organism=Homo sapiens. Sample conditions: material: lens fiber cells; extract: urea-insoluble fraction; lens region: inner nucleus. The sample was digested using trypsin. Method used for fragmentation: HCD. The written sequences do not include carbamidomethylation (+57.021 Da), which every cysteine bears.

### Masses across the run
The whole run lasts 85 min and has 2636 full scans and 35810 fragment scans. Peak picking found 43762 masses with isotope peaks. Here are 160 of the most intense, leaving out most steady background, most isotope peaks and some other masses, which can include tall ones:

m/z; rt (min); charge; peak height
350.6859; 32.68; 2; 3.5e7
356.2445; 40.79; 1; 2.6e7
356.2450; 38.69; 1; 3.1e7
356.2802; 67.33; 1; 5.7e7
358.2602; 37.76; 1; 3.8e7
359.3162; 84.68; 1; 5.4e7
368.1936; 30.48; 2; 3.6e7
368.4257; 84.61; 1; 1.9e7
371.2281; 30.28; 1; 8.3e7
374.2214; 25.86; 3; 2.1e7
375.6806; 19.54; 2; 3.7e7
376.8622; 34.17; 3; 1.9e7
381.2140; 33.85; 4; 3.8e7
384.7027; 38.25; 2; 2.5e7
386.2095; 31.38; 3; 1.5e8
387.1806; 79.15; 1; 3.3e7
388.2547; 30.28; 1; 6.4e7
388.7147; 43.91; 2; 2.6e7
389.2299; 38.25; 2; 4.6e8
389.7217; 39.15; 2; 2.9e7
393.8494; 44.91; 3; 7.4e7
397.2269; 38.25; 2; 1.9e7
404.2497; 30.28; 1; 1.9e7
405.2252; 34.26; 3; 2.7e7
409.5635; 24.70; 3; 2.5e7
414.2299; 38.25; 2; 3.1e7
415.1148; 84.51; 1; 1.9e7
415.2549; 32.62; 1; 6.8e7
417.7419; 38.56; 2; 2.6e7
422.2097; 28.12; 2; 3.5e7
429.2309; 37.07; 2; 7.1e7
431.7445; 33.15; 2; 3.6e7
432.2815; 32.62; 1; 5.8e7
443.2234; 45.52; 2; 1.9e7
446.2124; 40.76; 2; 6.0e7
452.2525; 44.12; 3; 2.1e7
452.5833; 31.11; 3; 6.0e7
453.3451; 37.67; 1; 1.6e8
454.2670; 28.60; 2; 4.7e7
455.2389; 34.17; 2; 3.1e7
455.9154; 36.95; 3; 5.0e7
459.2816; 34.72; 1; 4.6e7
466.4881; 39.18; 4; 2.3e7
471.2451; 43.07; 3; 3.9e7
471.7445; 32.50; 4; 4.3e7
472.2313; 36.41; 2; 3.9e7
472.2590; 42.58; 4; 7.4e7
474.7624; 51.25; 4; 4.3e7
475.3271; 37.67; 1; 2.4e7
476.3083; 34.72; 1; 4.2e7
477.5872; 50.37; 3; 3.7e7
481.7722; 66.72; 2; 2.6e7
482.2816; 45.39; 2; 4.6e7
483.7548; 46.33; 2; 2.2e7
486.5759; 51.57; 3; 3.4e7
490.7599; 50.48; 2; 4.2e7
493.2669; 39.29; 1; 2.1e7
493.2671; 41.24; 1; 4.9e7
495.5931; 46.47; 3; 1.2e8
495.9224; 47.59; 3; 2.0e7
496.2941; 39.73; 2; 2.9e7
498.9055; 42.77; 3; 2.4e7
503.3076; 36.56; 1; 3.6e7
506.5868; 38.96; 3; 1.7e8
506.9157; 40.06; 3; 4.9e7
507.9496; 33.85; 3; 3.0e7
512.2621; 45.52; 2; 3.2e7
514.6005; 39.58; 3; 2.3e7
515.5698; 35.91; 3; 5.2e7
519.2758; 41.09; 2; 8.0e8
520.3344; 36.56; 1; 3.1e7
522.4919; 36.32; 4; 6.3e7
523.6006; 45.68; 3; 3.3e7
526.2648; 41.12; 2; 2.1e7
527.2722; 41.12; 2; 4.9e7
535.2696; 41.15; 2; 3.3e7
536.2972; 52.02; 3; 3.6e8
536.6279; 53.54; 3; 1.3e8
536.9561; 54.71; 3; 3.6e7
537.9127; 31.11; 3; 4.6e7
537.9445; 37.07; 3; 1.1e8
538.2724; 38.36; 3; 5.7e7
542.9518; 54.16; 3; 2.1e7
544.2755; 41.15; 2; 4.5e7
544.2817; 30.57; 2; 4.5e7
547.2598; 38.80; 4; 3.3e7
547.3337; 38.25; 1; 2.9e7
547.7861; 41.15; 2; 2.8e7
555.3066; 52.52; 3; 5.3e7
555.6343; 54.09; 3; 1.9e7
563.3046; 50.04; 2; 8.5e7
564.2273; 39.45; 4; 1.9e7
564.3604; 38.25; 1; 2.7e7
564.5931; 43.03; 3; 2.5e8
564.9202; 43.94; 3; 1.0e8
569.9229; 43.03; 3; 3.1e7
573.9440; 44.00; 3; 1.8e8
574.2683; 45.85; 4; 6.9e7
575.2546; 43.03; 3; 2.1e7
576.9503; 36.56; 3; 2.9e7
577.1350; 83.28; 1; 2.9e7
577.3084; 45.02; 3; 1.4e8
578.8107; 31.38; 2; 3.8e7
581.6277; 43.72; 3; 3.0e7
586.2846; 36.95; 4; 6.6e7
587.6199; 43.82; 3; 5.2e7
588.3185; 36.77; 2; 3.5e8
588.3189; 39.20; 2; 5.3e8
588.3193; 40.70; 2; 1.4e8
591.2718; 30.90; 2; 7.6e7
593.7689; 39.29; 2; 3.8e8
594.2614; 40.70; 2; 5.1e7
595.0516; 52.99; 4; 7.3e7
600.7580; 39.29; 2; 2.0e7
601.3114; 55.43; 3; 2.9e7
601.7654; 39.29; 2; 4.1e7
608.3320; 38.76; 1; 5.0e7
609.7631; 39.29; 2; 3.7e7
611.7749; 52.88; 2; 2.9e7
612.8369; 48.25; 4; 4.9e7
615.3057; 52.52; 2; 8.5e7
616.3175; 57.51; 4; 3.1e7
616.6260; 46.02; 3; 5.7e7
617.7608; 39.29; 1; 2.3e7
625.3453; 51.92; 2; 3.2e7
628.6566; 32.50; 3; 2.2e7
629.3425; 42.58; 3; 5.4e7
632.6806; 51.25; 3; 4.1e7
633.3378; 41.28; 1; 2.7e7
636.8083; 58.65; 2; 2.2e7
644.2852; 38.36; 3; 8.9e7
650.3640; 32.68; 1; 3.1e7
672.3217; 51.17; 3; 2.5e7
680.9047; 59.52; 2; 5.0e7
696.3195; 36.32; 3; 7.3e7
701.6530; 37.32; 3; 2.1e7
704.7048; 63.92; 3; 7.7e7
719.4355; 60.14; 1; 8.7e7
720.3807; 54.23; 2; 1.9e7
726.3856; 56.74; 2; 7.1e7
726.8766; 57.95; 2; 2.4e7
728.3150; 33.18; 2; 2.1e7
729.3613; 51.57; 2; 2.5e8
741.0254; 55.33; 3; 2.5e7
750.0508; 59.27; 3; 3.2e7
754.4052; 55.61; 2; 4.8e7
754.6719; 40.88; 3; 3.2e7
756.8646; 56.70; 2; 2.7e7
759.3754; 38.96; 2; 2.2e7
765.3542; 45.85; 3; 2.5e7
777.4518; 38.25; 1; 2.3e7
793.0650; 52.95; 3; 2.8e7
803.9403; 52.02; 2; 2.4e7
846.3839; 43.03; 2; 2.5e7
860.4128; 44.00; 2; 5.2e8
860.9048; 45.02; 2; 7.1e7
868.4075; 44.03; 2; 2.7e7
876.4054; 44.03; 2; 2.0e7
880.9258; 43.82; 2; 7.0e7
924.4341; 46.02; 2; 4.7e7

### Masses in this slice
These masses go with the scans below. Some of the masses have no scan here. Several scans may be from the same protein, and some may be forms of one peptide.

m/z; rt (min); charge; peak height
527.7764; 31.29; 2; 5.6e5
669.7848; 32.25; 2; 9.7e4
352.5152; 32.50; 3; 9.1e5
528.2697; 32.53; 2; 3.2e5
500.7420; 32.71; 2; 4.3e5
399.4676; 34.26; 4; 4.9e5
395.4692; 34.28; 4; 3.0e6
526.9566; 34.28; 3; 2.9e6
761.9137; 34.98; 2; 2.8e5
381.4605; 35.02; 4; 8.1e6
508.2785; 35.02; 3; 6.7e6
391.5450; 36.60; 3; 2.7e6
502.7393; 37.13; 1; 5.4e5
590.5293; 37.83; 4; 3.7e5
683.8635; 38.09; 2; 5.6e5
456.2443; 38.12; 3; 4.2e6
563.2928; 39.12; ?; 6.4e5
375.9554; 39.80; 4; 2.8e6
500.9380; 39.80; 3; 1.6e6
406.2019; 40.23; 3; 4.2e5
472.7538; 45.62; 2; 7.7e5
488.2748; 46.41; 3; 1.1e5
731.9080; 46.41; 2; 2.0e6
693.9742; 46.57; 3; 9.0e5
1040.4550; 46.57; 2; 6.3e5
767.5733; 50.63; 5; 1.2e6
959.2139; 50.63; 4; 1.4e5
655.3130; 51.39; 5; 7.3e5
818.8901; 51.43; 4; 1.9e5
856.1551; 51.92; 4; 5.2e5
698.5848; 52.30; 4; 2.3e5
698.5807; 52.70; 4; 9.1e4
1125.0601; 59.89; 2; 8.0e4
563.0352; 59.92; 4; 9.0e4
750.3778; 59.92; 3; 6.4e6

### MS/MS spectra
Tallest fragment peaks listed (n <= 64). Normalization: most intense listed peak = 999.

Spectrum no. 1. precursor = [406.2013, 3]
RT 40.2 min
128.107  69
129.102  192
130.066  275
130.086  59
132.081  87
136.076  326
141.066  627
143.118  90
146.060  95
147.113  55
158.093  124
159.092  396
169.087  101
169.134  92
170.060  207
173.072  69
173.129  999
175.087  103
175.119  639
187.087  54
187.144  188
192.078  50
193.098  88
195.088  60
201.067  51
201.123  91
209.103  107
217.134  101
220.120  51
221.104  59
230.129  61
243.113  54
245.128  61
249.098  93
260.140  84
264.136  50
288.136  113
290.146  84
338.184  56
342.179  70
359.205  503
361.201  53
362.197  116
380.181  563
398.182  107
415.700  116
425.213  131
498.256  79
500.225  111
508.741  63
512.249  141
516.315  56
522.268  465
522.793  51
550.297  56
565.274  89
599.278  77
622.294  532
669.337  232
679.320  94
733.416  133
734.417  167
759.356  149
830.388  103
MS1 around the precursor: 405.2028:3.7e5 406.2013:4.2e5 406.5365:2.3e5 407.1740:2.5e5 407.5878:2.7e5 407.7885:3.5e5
Sequence: SLWAHGFQDR (prob. 99%)
From: Beta-crystallin B3 (CRYBB3, P26998)
Fragment annotation: y(1)-17 = 158.093, W immonium = 159.092, a(2) = 173.129, y(1) = 175.119, internal HG = 195.088, b(2) = 201.123, internal AH = 209.103, y(2) = 290.146, a(3) = 359.205, y(6)^2+ = 380.181, y(7)^2+ = 415.700, y(8)-17^2+ = 500.225, y(8)^2+ = 508.741, y(4) = 565.274, y(5) = 622.294, y(6) = 759.356, y(7) = 830.388

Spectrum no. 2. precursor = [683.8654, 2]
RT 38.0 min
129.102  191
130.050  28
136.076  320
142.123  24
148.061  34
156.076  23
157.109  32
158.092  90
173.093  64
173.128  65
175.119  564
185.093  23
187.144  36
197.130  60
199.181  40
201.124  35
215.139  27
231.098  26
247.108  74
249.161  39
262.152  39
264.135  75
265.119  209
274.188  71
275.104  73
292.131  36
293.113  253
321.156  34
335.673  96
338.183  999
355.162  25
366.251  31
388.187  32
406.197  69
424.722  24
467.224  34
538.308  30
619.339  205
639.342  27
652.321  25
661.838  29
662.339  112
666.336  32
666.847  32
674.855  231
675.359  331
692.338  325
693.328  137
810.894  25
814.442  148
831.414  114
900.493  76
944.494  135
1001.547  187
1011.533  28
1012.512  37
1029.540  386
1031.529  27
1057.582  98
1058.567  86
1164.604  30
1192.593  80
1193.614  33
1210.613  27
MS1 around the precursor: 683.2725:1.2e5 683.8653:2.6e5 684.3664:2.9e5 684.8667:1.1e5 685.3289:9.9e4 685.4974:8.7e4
Sequence: Q(+0.98)YLLRPQEYR (prob. 99%)
From: Gamma-crystallin C (CRYGC, P07315)
Fragment annotation: Y immonium = 136.076, y(1)-18 = 157.109, y(1)-17 = 158.092, y(1) = 175.119, a(2) = 265.119, b(2)-18 = 275.104, b(2) = 293.113, y(2)-17 = 321.156, y(2) = 338.183, internal PQE = 355.162, b(3)-18 = 388.187, b(3) = 406.197, y(6)^2+ = 424.722, y(3) = 467.224, y(9)^2+ = 619.339, precursor-18^2+ = 674.855, precursor-18^2+ isotope = 675.359, y(5) = 692.338, y(6)-17 = 831.414, b(7) = 900.493, y(7)-17 = 944.494, a(8) = 1001.547, b(8)-18 = 1011.533, b(8)-17 = 1012.512, b(8) = 1029.540, y(8)-17 = 1057.582, a(9) = 1164.604, b(9) = 1192.593

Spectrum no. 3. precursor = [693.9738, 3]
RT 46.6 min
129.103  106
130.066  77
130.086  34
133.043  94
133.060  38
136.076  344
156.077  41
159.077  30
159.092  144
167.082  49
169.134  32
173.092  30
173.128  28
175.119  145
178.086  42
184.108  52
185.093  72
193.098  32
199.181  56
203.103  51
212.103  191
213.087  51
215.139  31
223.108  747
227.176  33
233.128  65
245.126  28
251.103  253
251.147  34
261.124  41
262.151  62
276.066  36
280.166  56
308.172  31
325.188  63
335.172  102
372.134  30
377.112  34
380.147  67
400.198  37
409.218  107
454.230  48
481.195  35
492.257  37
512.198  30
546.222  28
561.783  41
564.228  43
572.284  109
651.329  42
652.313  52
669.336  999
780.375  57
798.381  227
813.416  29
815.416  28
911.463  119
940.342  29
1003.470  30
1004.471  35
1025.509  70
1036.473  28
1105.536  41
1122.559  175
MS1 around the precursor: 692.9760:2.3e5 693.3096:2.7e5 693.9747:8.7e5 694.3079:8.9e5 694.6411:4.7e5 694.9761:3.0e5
Sequence: SYETTTDCPNLQ(+0.98)PYFSR (prob. 99%)
From: Gamma-crystallin C (CRYGC, P07315)
Fragment annotation: C(cam) immonium = 133.043, Y immonium = 136.076, y(1) = 175.119, internal PN-28 = 184.108, internal TT-18 = 185.093, internal TT = 203.103, internal PN = 212.103, a(2) = 223.108, internal PY-28 = 233.128, y(2)-17 = 245.126, b(2) = 251.103, internal PY = 261.124, y(2) = 262.151, internal DC = 276.066, internal PNL = 325.188, y(5)^2+ = 335.172, internal CPN = 372.134, internal TDC = 377.112, b(3) = 380.147, y(3) = 409.218, internal PNLQ(+0.98) = 454.230, b(4) = 481.195, y(9)^2+ = 561.783, b(5)-18 = 564.228, y(4) = 572.284, y(5)-18 = 651.329, y(5)-17 = 652.313, y(5) = 669.336, y(6)-18 = 780.375, y(6) = 798.381, y(7) = 911.463, b(8)-18 = 940.342, y(8) = 1025.509, y(9)-17 = 1105.536, y(9) = 1122.559

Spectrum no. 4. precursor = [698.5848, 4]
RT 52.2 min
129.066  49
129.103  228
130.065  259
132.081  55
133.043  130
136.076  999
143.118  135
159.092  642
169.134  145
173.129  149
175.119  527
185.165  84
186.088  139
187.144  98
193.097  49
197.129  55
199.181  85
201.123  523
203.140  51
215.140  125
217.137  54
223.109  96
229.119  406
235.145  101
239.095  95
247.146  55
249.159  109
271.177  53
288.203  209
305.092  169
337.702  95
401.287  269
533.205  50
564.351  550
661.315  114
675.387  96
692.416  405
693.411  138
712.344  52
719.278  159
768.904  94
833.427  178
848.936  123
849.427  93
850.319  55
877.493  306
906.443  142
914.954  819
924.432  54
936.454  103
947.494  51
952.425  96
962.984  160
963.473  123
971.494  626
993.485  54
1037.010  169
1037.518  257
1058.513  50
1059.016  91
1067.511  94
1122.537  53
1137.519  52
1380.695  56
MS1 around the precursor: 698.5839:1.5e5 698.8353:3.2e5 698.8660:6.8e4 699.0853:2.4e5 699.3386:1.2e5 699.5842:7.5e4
Sequence: VESGCWMLYERPN(+0.98)YQGQQYLLR (prob. 55%); or VESGCWMLYERPNYQ(+0.98)GQQYLLR (prob. 40%)
The fragments leave the site open.
From: Gamma-crystallin C (CRYGC, P07315)
Fragment annotation (best match): C(cam) immonium = 133.043, Y immonium = 136.076, W immonium = 159.092, y(1) = 175.119, internal QG = 186.088, a(2) = 201.123, b(2) = 229.119, y(2)-17 = 271.177, y(2) = 288.203, internal SGC = 305.092, y(3) = 401.287, b(5) = 533.205, y(4) = 564.351, y(5)-17 = 675.387, y(5) = 692.416, b(6) = 719.278, y(12)^2+ = 768.904, y(13)^2+ = 833.427, b(7) = 850.319, y(7) = 877.493, y(14)-17^2+ = 906.443, y(14)^2+ = 914.954, y(15)-17^2+ = 962.984, y(15)^2+ = 971.494, y(16)^2+ = 1037.010, y(16)^2+ isotope = 1037.518, y(11) = 1380.695

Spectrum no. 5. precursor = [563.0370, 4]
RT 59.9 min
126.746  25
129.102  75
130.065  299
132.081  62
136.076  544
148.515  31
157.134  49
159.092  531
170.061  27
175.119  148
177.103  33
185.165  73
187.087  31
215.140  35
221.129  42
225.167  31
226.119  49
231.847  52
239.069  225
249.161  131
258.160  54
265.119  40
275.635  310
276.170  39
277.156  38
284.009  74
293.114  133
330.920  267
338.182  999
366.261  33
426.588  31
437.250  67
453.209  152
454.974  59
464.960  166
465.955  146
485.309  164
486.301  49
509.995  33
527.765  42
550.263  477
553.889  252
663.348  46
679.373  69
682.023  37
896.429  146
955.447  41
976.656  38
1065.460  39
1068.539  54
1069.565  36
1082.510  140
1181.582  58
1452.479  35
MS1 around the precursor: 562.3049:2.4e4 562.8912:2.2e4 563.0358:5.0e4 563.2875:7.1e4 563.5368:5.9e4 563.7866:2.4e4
Sequence: SLHVLEGCWVLYELPN(+0.98)YR (prob. 95%)
From: Gamma-crystallin C (CRYGC, P07315)
Fragment annotation: Y immonium = 136.076, W immonium = 159.092, y(1) = 175.119, internal LY-28 = 249.161, internal YE-28 = 265.119, y(4)^2+ = 275.635, internal LY = 277.156, internal YE = 293.114, b(3) = 338.182, b(4) = 437.250, y(3) = 453.209, y(4) = 550.263, y(5) = 663.348, b(6) = 679.373, b(8) = 896.429, y(7) = 955.447, y(8) = 1068.539, b(9) = 1082.510, b(10) = 1181.582

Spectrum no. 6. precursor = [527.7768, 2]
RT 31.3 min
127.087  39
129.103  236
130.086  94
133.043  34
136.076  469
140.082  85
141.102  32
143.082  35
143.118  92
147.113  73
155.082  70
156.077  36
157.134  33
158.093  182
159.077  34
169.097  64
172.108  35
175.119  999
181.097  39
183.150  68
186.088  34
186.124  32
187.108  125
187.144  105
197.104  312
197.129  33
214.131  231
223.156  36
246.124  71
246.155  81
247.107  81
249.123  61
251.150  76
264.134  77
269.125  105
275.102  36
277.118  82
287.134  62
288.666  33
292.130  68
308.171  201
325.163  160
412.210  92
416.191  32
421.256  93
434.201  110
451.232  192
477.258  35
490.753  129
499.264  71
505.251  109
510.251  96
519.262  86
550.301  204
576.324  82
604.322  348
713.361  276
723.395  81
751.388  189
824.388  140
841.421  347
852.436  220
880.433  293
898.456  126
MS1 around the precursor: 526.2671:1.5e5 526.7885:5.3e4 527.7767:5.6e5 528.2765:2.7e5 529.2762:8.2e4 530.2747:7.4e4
Sequence: GRQYVFER (prob. 99%)
From: Beta-crystallin B3 (CRYBB3, P26998)
Fragment annotation: Y immonium = 136.076, y(1)-17 = 158.093, y(1) = 175.119, b(2)-17 = 197.104, b(2) = 214.131, internal FE-28 = 249.123, internal QY-28 = 264.134, internal FE = 277.118, y(2)-17 = 287.134, internal QY = 292.130, b(3)-17 = 325.163, y(6)-18^2+ = 412.210, y(3)-17 = 434.201, y(3) = 451.232, a(4) = 477.258, y(7)-17^2+ = 490.753, y(7)^2+ = 499.264, b(4) = 505.251, precursor-17^2+ = 519.262, y(4) = 550.301, a(5) = 576.324, b(5) = 604.322, y(5) = 713.361, a(6) = 723.395, b(6) = 751.388, y(6)-17 = 824.388, y(6) = 841.421, a(7) = 852.436, b(7) = 880.433

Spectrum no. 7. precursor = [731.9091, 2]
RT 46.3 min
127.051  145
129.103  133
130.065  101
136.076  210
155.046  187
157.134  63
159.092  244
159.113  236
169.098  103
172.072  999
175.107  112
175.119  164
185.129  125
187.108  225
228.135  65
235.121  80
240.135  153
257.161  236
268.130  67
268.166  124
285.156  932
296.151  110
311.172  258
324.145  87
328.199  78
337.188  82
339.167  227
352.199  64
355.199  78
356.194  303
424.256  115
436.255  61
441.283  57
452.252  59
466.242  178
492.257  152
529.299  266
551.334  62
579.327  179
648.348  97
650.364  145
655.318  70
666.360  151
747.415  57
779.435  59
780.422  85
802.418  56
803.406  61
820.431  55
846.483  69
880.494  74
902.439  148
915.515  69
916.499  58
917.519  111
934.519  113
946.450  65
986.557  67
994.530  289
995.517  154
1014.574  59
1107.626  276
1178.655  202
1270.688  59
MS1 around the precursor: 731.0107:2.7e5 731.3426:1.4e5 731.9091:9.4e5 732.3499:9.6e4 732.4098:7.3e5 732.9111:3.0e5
Sequence: GNLALNTLHPAVSVG (prob. 99%)
From: Lens fiber major intrinsic protein (MIP, P30301)
Fragment annotation: b(2)-17 = 155.046, internal LA-28 = 157.134, internal VS-28 = 159.113, internal PA = 169.098, b(2) = 172.072, y(2) = 175.107, internal LA = 185.129, internal VS = 187.108, internal NL = 228.135, internal HP = 235.121, a(3) = 257.161, b(3)-17 = 268.130, internal PAV = 268.166, b(3) = 285.156, a(4) = 328.199, b(4)-17 = 339.167, internal TLH = 352.199, internal PAVS = 355.199, b(4) = 356.194, b(5)-17 = 452.252, internal NTLH = 466.242, y(6) = 529.299, y(7)-18 = 648.348, y(7) = 666.360, y(8) = 779.435, b(8)-17 = 780.422, y(9) = 880.494, b(9)-18 = 916.499, b(9) = 934.519, y(10) = 994.530, y(11) = 1107.626, y(12) = 1178.655, b(13)-18 = 1270.688

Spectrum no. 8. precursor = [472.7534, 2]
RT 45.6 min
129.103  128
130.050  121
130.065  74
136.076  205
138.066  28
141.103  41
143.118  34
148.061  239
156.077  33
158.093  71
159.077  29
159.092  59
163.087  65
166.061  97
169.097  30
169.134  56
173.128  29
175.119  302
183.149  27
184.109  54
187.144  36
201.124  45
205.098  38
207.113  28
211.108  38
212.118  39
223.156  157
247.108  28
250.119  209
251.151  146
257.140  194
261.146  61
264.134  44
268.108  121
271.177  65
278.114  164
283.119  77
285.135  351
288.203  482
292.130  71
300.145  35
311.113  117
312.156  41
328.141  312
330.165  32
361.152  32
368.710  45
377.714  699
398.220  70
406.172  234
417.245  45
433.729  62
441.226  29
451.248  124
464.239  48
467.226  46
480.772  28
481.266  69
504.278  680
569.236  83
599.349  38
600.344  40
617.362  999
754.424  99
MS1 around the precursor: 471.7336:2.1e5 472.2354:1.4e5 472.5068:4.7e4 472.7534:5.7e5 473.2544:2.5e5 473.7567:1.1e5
Sequence: (+43.01)-FHLSEIR (prob. 90%)
From: Gamma-crystallin C (CRYGC, P07315)
Fragment annotation: y(1)-17 = 158.093, a(1) = 163.087, internal LS-28 = 173.128, y(1) = 175.119, internal LS = 201.124, internal HL-28 = 223.156, internal HL = 251.151, y(2)-17 = 271.177, y(2) = 288.203, a(2) = 300.145, internal LSE-18 = 312.156, b(2) = 328.141, internal LSE = 330.165, y(6)-18^2+ = 368.710, y(6)^2+ = 377.714, y(3) = 417.245, b(3) = 441.226, precursor-17^2+ = 464.239, internal HLSE = 467.226, y(4) = 504.278, y(5)-18 = 599.349, y(5) = 617.362, y(6) = 754.424

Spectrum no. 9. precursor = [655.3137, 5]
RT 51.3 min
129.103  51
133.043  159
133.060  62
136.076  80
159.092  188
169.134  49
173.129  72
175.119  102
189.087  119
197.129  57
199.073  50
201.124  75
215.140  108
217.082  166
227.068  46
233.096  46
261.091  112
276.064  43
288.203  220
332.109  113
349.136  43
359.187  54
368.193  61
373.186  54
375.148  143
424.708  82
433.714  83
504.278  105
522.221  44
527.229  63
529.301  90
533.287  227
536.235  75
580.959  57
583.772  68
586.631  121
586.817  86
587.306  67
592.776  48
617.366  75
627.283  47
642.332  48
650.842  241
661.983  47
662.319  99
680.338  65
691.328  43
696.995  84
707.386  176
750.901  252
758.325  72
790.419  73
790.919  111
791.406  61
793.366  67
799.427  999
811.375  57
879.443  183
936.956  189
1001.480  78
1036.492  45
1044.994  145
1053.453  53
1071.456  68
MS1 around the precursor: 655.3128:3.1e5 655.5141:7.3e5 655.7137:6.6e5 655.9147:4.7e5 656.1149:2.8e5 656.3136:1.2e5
Compared with scan 8, the neutral mass is about 2328.04 Da heavier. Recurring here: scan 8's y(1), y(2), y(4) and y(5).
Sequence: EDHKGLMMELSEDCPSIQDRFHLSEIR (prob. 99%)
From: Gamma-crystallin C (CRYGC, P07315)
Fragment annotation: C(cam) immonium = 133.043, internal LS-28 = 173.129, y(1) = 175.119, internal LS = 201.124, a(2) = 217.082, b(2)-18 = 227.068, internal ME-28 = 233.096, internal ME = 261.091, internal DC = 276.064, y(2) = 288.203, internal SED = 332.109, y(4) = 504.278, b(9)-18^2+ = 527.229, y(8)^2+ = 529.301, y(13)^3+ = 533.287, b(9)^2+ = 536.235, b(10)-18^2+ = 583.772, y(14)^3+ = 586.631, y(9)^2+ = 586.817, b(10)^2+ = 592.776, y(5) = 617.366, b(11)-18^2+ = 627.283, y(10)-17^2+ = 642.332, y(10)^2+ = 650.842, b(6) = 680.338, y(17)^3+ = 696.995, y(11)^2+ = 707.386, y(12)^2+ = 750.901, b(13)^2+ = 758.325, y(13)-18^2+ = 790.419, y(13)-17^2+ = 790.919, b(7)-18 = 793.366, y(13)^2+ = 799.427, b(7) = 811.375, y(14)^2+ = 879.443, y(15)^2+ = 936.956, y(16)^2+ = 1001.480, y(17)^2+ = 1044.994, b(9)-18 = 1053.453, b(9) = 1071.456

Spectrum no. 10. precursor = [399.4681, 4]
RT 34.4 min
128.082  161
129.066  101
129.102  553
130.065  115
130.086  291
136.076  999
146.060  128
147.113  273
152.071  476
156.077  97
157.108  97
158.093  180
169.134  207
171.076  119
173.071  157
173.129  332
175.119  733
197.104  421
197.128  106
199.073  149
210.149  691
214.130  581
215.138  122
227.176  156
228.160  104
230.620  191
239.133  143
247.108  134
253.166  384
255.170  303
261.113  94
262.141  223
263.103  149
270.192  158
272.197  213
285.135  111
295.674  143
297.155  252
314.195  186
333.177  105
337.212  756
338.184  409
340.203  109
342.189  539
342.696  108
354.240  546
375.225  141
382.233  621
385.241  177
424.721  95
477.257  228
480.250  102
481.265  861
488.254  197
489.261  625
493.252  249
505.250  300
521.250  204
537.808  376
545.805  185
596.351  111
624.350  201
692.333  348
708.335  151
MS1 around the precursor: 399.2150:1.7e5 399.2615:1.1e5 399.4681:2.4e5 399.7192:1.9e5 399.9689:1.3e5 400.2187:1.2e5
Sequence: GRQYLLRP(+15.99)QEYR (prob. 60%); or something unlisted (prob. 40%)
From: Gamma-crystallin C (CRYGC, P07315), if the peptide is right
Fragment annotation: Y immonium = 136.076, y(1)-18 = 157.108, y(1)-17 = 158.093, y(1) = 175.119, b(2)-17 = 197.104, b(2) = 214.130, a(3) = 314.195, y(2) = 338.184, b(3) = 342.189, a(4) = 477.257, y(7)^2+ = 489.261, b(4) = 505.250, y(8)^2+ = 545.805, y(5) = 708.335

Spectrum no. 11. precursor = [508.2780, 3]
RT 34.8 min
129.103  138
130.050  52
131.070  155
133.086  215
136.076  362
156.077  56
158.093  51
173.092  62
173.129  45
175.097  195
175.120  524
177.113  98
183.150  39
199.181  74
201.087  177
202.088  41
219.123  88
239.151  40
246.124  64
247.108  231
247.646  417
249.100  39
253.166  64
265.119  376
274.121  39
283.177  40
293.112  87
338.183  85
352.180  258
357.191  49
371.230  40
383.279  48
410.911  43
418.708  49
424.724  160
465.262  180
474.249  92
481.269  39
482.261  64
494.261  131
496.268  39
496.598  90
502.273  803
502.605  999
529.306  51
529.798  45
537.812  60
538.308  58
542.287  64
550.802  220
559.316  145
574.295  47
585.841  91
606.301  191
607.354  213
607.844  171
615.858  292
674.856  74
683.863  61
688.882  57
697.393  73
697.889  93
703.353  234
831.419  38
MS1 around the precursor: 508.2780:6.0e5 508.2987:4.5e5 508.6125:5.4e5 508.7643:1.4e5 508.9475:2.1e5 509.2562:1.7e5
Against scan 2, this peptide measures about 156.10 Da heavier. Recurring here: that scan's b(2) and y(1). Shifted by that mass, divided by the ion's charge: scan 2's y(9)^2+ to 697.393 (y(10)^2+ here).
Sequence: Q(+0.98)YLLRPQEYRR (prob. 99%)
From: Gamma-crystallin C (CRYGC, P07315)
Fragment annotation: Y immonium = 136.076, y(1)-17 = 158.093, y(1) = 175.120, y(3)^2+ = 247.646, a(2) = 265.119, b(2) = 293.112, internal LLR = 383.279, y(9)^3+ = 410.911, y(6)^2+ = 424.724, y(10)^3+ = 465.262, y(7)-17^2+ = 494.261, precursor-18^3+ = 502.273, precursor-17^3+ = 502.605, y(8)-17^2+ = 550.802, y(8)^2+ = 559.316, y(4)-17 = 606.301, y(9)^2+ = 615.858, b(10)^2+ = 674.856, y(10)-17^2+ = 688.882, y(10)^2+ = 697.393, y(10)^2+ isotope = 697.889, y(6)-17 = 831.419

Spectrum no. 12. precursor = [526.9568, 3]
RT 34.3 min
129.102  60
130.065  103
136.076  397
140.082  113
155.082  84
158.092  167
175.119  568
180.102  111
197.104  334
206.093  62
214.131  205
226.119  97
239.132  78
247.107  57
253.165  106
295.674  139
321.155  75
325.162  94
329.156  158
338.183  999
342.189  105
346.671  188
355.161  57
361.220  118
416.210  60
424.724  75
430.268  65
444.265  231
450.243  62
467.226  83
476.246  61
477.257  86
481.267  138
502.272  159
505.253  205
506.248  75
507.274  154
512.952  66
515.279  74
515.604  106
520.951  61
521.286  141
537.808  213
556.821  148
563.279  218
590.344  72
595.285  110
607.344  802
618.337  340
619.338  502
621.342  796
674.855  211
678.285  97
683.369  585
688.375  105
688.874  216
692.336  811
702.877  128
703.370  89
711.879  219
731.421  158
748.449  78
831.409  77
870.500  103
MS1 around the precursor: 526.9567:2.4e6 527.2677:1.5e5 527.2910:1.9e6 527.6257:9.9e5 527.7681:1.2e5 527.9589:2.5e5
Against scan 2, the neutral mass is about 212.13 Da heavier. The peaks in common include that scan's y(1), y(2), y(3), y(5), y(6)^2+ and y(9)^2+. Moved by the same mass: scan 2's b(2) to 505.253 (b(4) here), b(3) to 618.337 (b(5) here).
Sequence: GRQYLLRPQEYR (prob. 99%)
From: Gamma-crystallin C (CRYGC, P07315)
Fragment annotation: Y immonium = 136.076, y(1)-17 = 158.092, y(1) = 175.119, b(2)-17 = 197.104, b(2) = 214.131, internal PQ = 226.119, y(2)-17 = 321.155, b(3)-17 = 325.162, y(2) = 338.183, b(3) = 342.189, y(5)^2+ = 346.671, internal PQE = 355.161, y(6)-17^2+ = 416.210, y(6)^2+ = 424.724, b(7)^2+ = 444.265, y(3) = 467.226, a(4) = 477.257, y(7)^2+ = 481.267, b(4) = 505.253, precursor-18^3+ = 520.951, y(8)^2+ = 537.808, b(9)^2+ = 556.821, a(5) = 590.344, y(4) = 595.285, b(5) = 618.337, y(9)^2+ = 619.338, b(10)^2+ = 621.342, y(10)-17^2+ = 674.855, y(10)^2+ = 683.369, y(5) = 692.336, b(11)^2+ = 702.877, b(6) = 731.421, y(6)-17 = 831.409, b(7)-17 = 870.500

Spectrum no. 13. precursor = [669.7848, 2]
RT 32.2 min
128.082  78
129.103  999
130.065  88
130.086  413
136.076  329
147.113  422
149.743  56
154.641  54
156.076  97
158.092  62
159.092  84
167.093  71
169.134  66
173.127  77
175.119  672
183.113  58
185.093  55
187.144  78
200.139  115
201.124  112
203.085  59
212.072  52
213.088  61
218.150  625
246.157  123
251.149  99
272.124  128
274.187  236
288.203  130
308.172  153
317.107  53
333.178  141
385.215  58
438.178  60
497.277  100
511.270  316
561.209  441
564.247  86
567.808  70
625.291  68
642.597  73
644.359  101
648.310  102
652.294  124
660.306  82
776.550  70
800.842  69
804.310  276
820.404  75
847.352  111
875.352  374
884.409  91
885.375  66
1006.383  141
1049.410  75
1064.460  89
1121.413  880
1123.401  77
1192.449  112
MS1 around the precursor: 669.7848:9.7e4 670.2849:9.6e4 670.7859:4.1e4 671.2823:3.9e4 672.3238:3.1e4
Sequence: RCQ(+0.98)DWGAMDAK (prob. 90%)
From: Gamma-crystallin C (CRYGC, P07315)
Fragment annotation: y(1)-18 = 129.103, y(1)-17 = 130.086, y(1) = 147.113, W immonium = 159.092, y(2)-18 = 200.139, y(2)-17 = 201.124, internal AM = 203.085, y(2) = 218.150, y(3) = 333.178, b(7)^2+ = 438.178, b(4) = 561.209, b(6) = 804.310, a(7) = 847.352, b(7) = 875.352, b(8) = 1006.383, b(9) = 1121.413, b(10) = 1192.449

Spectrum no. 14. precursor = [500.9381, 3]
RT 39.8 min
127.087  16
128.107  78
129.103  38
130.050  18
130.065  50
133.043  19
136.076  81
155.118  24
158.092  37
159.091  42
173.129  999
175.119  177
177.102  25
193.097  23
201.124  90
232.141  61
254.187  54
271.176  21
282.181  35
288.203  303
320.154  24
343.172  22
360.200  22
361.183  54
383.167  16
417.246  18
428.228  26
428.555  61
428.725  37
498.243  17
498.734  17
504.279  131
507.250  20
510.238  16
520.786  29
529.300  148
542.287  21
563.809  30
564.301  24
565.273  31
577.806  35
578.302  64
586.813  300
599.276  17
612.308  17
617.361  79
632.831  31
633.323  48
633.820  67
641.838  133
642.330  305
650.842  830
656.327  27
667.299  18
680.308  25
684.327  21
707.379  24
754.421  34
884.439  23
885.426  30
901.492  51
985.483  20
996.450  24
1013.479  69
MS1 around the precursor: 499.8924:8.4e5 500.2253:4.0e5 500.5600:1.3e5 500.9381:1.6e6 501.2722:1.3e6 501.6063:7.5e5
Relative to scan 9, the neutral mass is about 1771.74 Da lighter. Recurring here: scan 9's y(1), y(2), y(4), y(5), y(8)^2+, y(9)^2+, y(10)^2+ and y(11)^2+.
Sequence: SIQDRFHLSEIR (prob. 99%)
From: Gamma-crystallin C (CRYGC, P07315)
Fragment annotation: y(1)-17 = 158.092, a(2) = 173.129, y(1) = 175.119, b(2) = 201.124, y(2)-17 = 271.176, y(2) = 288.203, y(3) = 417.246, y(4) = 504.279, y(8)-17^2+ = 520.786, y(8)^2+ = 529.300, y(9)-18^2+ = 577.806, y(9)-17^2+ = 578.302, y(9)^2+ = 586.813, y(5) = 617.361, y(10)-18^2+ = 641.838, y(10)-17^2+ = 642.330, y(10)^2+ = 650.842, y(11)^2+ = 707.379, y(6) = 754.421, b(7) = 884.439, y(7) = 901.492

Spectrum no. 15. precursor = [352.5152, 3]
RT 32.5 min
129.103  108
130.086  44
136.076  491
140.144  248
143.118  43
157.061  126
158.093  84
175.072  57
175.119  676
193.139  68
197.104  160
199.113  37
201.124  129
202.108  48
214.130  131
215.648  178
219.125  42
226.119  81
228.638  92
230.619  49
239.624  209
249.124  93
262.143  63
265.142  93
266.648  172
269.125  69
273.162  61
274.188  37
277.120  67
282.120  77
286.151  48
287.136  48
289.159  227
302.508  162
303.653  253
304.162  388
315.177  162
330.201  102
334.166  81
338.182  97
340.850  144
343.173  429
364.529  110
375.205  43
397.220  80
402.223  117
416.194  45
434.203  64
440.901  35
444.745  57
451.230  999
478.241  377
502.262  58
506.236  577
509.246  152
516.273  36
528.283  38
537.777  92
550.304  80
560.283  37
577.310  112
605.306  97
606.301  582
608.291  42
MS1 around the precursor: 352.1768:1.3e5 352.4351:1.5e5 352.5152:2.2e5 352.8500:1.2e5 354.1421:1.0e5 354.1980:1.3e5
Relative to scan 6, this peptide measures about 0.98 Da heavier. Shared peaks include scan 6's b(2), y(1), y(3) and y(4). Shifted by that mass: scan 6's b(4) to 506.236, b(5) to 605.306.
Sequence: GRQ(+0.98)YVFER (prob. 99%)
From: Beta-crystallin B3 (CRYBB3, P26998)
Fragment annotation: Y immonium = 136.076, y(1)-17 = 158.093, y(1) = 175.119, b(2)-17 = 197.104, b(2) = 214.130, y(3)^2+ = 226.119, internal FE-28 = 249.124, y(4)-18^2+ = 266.648, internal FE = 277.120, y(2)-18 = 286.151, y(2)-17 = 287.136, y(2) = 304.162, a(3) = 315.177, b(3) = 343.173, y(3)-17 = 434.203, y(3) = 451.230, a(4) = 478.241, b(4) = 506.236, y(4) = 550.304, a(5) = 577.310, b(5) = 605.306

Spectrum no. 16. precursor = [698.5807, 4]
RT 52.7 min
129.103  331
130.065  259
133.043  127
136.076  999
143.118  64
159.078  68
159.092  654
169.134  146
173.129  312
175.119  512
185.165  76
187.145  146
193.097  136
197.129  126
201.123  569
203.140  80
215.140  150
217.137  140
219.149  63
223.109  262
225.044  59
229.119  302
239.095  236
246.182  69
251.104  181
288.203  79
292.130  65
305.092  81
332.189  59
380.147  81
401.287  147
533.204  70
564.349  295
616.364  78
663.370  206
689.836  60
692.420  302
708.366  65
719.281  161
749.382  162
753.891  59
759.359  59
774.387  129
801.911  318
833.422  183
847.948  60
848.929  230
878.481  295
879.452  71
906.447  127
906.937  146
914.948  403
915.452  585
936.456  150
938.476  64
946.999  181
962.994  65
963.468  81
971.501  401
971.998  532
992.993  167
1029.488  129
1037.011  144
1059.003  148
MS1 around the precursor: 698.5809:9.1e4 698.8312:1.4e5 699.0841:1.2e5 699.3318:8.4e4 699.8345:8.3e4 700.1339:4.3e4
Sequence: VESGCWMLYERPNYQGQ(+0.98)QYLLR (prob. 75%); or VESGCWMLYERPNYQGQQ(+0.98)YLLR (prob. 10%); or VESGCWMLYERPN(+0.98)YQGQQYLLR (prob. 5%)
The fragments leave the site open.
From: Gamma-crystallin C (CRYGC, P07315)
Fragment annotation (best match): C(cam) immonium = 133.043, Y immonium = 136.076, W immonium = 159.092, y(1) = 175.119, a(2) = 201.123, b(2) = 229.119, y(2) = 288.203, internal YQ = 292.130, internal SGC = 305.092, y(3) = 401.287, b(5) = 533.204, y(4) = 564.349, b(6) = 719.281, y(13)^2+ = 833.422, y(7) = 878.481, y(14)-17^2+ = 906.447, y(14)^2+ = 914.948, y(14)^2+ isotope = 915.452, y(15)-17^2+ = 962.994, y(15)^2+ = 971.501, y(15)^2+ isotope = 971.998, y(16)^2+ = 1037.011

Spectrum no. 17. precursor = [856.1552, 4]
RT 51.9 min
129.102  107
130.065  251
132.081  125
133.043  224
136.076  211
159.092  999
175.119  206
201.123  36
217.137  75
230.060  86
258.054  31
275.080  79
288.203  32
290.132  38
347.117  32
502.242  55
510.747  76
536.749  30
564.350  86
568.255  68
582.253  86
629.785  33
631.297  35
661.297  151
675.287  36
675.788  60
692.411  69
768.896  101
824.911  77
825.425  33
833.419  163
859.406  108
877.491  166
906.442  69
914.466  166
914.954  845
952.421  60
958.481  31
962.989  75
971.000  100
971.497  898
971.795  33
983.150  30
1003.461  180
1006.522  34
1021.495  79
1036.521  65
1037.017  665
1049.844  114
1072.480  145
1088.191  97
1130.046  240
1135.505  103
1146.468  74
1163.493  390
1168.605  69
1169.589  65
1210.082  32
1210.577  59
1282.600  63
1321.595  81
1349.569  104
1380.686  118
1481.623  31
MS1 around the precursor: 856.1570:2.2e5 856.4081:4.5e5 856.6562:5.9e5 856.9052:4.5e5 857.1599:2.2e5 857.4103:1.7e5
Sequence: CNSIRVESGCWMLYERPNYQ(+0.98)GQQYLLR (prob. 70%); or CNSIRVESGCWMLYERPN(+0.98)YQGQQYLLR (prob. 25%)
The fragments leave the site open.
From: Gamma-crystallin C (CRYGC, P07315)
Fragment annotation (best match): a(1) = 133.043, Y immonium = 136.076, W immonium = 159.092, y(1) = 175.119, internal SI = 201.123, b(2)-17 = 258.054, b(2) = 275.080, y(2) = 288.203, internal CW = 347.117, b(9)^2+ = 502.242, y(4) = 564.350, b(10)^2+ = 582.253, b(5) = 631.297, b(11)^2+ = 675.287, y(5) = 692.411, y(12)^2+ = 768.896, y(13)-17^2+ = 824.911, y(13)^2+ = 833.419, b(7) = 859.406, y(7) = 877.491, y(14)-17^2+ = 906.442, y(14)^2+ = 914.954, y(15)-17^2+ = 962.989, y(15)^2+ = 971.497, y(23)^3+ = 983.150, b(9) = 1003.461, y(8) = 1006.522, y(16)^2+ = 1037.017, y(25)^3+ = 1049.844, y(17)^2+ = 1130.046, a(10) = 1135.505, b(10)-17 = 1146.468, b(10) = 1163.493, y(9) = 1169.589, y(18)^2+ = 1210.082, y(18)^2+ isotope = 1210.577, b(11) = 1349.569, y(11) = 1380.686

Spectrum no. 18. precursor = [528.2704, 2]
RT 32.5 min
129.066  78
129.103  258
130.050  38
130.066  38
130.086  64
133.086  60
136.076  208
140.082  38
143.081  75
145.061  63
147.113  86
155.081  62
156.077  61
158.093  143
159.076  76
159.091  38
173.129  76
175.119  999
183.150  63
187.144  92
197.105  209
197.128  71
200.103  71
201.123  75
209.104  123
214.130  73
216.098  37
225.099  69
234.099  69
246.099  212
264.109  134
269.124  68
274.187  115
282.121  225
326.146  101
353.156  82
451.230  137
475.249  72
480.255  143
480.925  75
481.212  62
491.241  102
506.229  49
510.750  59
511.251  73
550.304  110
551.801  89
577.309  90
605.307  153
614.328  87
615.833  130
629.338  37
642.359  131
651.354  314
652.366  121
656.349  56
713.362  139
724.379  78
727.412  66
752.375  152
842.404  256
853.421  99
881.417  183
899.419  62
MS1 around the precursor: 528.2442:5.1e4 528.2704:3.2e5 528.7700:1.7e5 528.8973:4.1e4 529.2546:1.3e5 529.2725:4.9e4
The same neutral mass as scan 15, at another charge and at about the same time. Shared peaks include that scan's b(2), b(4), b(5), y(1), y(3) and y(4).
Sequence: GRQ(+0.98)YVFER (prob. 99%)
From: Beta-crystallin B3 (CRYBB3, P26998)
Fragment annotation: Y immonium = 136.076, y(1)-17 = 158.093, y(1) = 175.119, b(2)-17 = 197.105, b(2) = 214.130, b(3)-17 = 326.146, y(3) = 451.230, y(7)-17^2+ = 491.241, b(4) = 506.229, y(4) = 550.304, a(5) = 577.309, b(5) = 605.307, y(5) = 713.362, a(6) = 724.379, b(6) = 752.375, y(6) = 842.404, a(7) = 853.421, b(7) = 881.417

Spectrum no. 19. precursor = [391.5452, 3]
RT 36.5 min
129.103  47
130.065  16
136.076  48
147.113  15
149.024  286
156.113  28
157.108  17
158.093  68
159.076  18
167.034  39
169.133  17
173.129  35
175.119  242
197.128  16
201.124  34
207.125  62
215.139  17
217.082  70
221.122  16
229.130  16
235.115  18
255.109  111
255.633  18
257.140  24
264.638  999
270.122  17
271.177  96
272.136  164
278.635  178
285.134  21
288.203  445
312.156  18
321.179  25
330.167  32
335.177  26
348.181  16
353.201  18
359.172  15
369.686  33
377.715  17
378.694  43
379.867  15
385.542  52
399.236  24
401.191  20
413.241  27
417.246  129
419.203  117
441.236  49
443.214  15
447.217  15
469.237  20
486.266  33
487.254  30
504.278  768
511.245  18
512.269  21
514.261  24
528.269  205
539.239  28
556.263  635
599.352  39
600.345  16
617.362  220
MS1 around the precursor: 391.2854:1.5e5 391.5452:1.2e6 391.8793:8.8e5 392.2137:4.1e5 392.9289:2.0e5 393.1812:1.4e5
Compared with scan 14, the neutral mass is about 328.18 Da lighter. Recurring here: that scan's y(1), y(2), y(3), y(4) and y(5). Shifted by that mass: scan 14's b(7) to 556.263 (b(4) here).
Sequence: DRFHLSEIR (prob. 99%)
From: Gamma-crystallin C (CRYGC, P07315)
Fragment annotation: y(1)-18 = 157.108, y(1)-17 = 158.093, internal LS-28 = 173.129, y(1) = 175.119, internal LS = 201.124, internal SE = 217.082, b(2)-17 = 255.109, internal FH-28 = 257.140, b(4)-17^2+ = 270.122, y(2)-17 = 271.177, b(2) = 272.136, b(4)^2+ = 278.635, internal FH = 285.134, y(2) = 288.203, internal LSE-18 = 312.156, internal LSE = 330.167, b(5)^2+ = 335.177, y(8)^3+ = 353.201, b(6)-18^2+ = 369.686, y(6)^2+ = 377.715, b(6)^2+ = 378.694, precursor-18^3+ = 385.542, y(3)-18 = 399.236, b(3)-18 = 401.191, y(3) = 417.246, b(3) = 419.203, internal RFH = 441.236, b(7)^2+ = 443.214, y(4)-18 = 486.266, y(4)-17 = 487.254, y(4) = 504.278, a(4) = 528.269, b(4)-17 = 539.239, b(4) = 556.263, y(5)-18 = 599.352, y(5) = 617.362

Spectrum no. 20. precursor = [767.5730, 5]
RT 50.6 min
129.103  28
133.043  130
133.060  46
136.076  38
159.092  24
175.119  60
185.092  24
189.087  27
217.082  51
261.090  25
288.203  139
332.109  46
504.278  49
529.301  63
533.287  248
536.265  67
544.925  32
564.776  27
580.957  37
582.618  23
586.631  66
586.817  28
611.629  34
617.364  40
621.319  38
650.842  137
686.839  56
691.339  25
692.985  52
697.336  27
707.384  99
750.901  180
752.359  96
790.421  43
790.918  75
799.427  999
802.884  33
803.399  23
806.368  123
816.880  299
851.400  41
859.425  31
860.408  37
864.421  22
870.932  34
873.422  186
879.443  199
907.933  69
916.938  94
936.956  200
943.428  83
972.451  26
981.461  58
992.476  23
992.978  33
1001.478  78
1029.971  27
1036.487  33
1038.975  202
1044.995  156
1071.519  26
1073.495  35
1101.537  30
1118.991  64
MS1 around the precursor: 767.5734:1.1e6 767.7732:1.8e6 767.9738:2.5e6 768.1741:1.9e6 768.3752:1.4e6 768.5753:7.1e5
Against scan 9, the neutral mass is about 561.30 Da heavier. Recurring here: that scan's y(12)^2+, y(13)^2+, y(13)^3+, y(14)^2+, y(14)^3+, y(15)^2+, y(16)^2+ and y(17)^2+. Moved by the same mass, divided by the ion's charge: that scan's b(9)^2+ to 816.880 (b(13)^2+ here), b(10)^2+ to 873.422 (b(14)^2+ here), b(13)^2+ to 1038.975 (b(17)^2+ here).
Sequence: LYEREDHKGLMMELSEDCPSIQDRFHLSEIR (prob. 99%)
From: Gamma-crystallin C (CRYGC, P07315)
Fragment annotation: C(cam) immonium = 133.043, Y immonium = 136.076, y(1) = 175.119, internal PS = 185.092, internal SE-28 = 189.087, internal SE = 217.082, internal ME = 261.090, y(2) = 288.203, internal SED = 332.109, y(4) = 504.278, y(8)^2+ = 529.301, y(13)^3+ = 533.287, b(8)^2+ = 536.265, b(13)^3+ = 544.925, b(9)^2+ = 564.776, b(14)^3+ = 582.618, y(14)^3+ = 586.631, y(9)^2+ = 586.817, b(15)^3+ = 611.629, y(5) = 617.364, b(10)^2+ = 621.319, y(10)^2+ = 650.842, b(11)^2+ = 686.839, b(5) = 691.339, b(17)^3+ = 692.985, y(11)^2+ = 707.384, y(12)^2+ = 750.901, b(12)^2+ = 752.359, y(13)-18^2+ = 790.421, y(13)-17^2+ = 790.918, y(13)^2+ = 799.427, b(6) = 806.368, b(13)^2+ = 816.880, b(14)-18^2+ = 864.421, y(14)-17^2+ = 870.932, b(14)^2+ = 873.422, y(14)^2+ = 879.443, b(15)-18^2+ = 907.933, b(15)^2+ = 916.938, y(15)^2+ = 936.956, b(7) = 943.428, b(16)-18^2+ = 972.451, b(16)^2+ = 981.461, y(16)-18^2+ = 992.476, y(16)-18^2+ isotope = 992.978, y(16)^2+ = 1001.478, b(17)-18^2+ = 1029.971, y(17)-17^2+ = 1036.487, b(17)^2+ = 1038.975, y(17)^2+ = 1044.995, b(8) = 1071.519, y(18)^2+ = 1101.537, b(18)^2+ = 1118.991

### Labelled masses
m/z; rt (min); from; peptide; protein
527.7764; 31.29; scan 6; GRQYVFER; CRYBB3
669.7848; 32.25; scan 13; RCQ(+0.98)DWGAMDAK; CRYGC
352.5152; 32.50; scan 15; GRQ(+0.98)YVFER; CRYBB3
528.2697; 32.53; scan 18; GRQ(+0.98)YVFER; CRYBB3
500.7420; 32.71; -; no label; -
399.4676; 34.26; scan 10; GRQYLLRP(+15.99)QEYR (uncertain); CRYGC, if the peptide is right
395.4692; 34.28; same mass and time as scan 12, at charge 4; GRQYLLRPQEYR; CRYGC
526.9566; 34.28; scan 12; GRQYLLRPQEYR; CRYGC
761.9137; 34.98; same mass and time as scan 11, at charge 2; Q(+0.98)YLLRPQEYRR; CRYGC
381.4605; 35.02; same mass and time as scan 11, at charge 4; Q(+0.98)YLLRPQEYRR; CRYGC
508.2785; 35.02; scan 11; Q(+0.98)YLLRPQEYRR; CRYGC
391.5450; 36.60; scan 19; DRFHLSEIR; CRYGC
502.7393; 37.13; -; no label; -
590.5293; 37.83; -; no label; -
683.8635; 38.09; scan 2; Q(+0.98)YLLRPQEYR; CRYGC
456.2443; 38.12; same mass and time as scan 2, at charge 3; Q(+0.98)YLLRPQEYR; CRYGC
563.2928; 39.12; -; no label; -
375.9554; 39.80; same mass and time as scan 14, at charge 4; SIQDRFHLSEIR; CRYGC
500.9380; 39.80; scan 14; SIQDRFHLSEIR; CRYGC
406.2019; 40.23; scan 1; SLWAHGFQDR; CRYBB3
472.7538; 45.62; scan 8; (+43.01)-FHLSEIR; CRYGC
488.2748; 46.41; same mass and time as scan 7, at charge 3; GNLALNTLHPAVSVG; MIP
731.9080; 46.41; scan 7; GNLALNTLHPAVSVG; MIP
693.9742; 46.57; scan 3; SYETTTDCPNLQ(+0.98)PYFSR; CRYGC
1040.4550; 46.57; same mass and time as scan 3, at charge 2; SYETTTDCPNLQ(+0.98)PYFSR; CRYGC
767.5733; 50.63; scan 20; LYEREDHKGLMMELSEDCPSIQDRFHLSEIR; CRYGC
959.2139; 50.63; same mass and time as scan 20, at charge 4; LYEREDHKGLMMELSEDCPSIQDRFHLSEIR; CRYGC
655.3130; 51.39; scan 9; EDHKGLMMELSEDCPSIQDRFHLSEIR; CRYGC
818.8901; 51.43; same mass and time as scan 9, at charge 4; EDHKGLMMELSEDCPSIQDRFHLSEIR; CRYGC
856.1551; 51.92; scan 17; CNSIRVESGCWMLYERPNYQ(+0.98)GQQYLLR (site uncertain); CRYGC
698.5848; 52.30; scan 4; VESGCWMLYERPN(+0.98)YQGQQYLLR (site uncertain); CRYGC
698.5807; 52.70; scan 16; VESGCWMLYERPNYQGQ(+0.98)QYLLR (site uncertain); CRYGC
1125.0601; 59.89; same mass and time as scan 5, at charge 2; SLHVLEGCWVLYELPN(+0.98)YR; CRYGC
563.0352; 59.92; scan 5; SLHVLEGCWVLYELPN(+0.98)YR; CRYGC
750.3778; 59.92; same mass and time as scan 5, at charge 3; SLHVLEGCWVLYELPN(+0.98)YR; CRYGC

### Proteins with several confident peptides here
- Scans 1, 6, 15 and 18: 2 peptides of Beta-crystallin B3 (CRYBB3, P26998). These scans cover residues 138-147 and 168-175 of its 211 residues.
- Scans 2, 3, 4, 5, 8, 9, 11, 12, 13, 14, 16, 17, 19 and 20: 13 peptides of Gamma-crystallin C (CRYGC, P07315). These scans cover residues 16-59 and 92-163 of its 174 residues. Scan 10 may belong here too.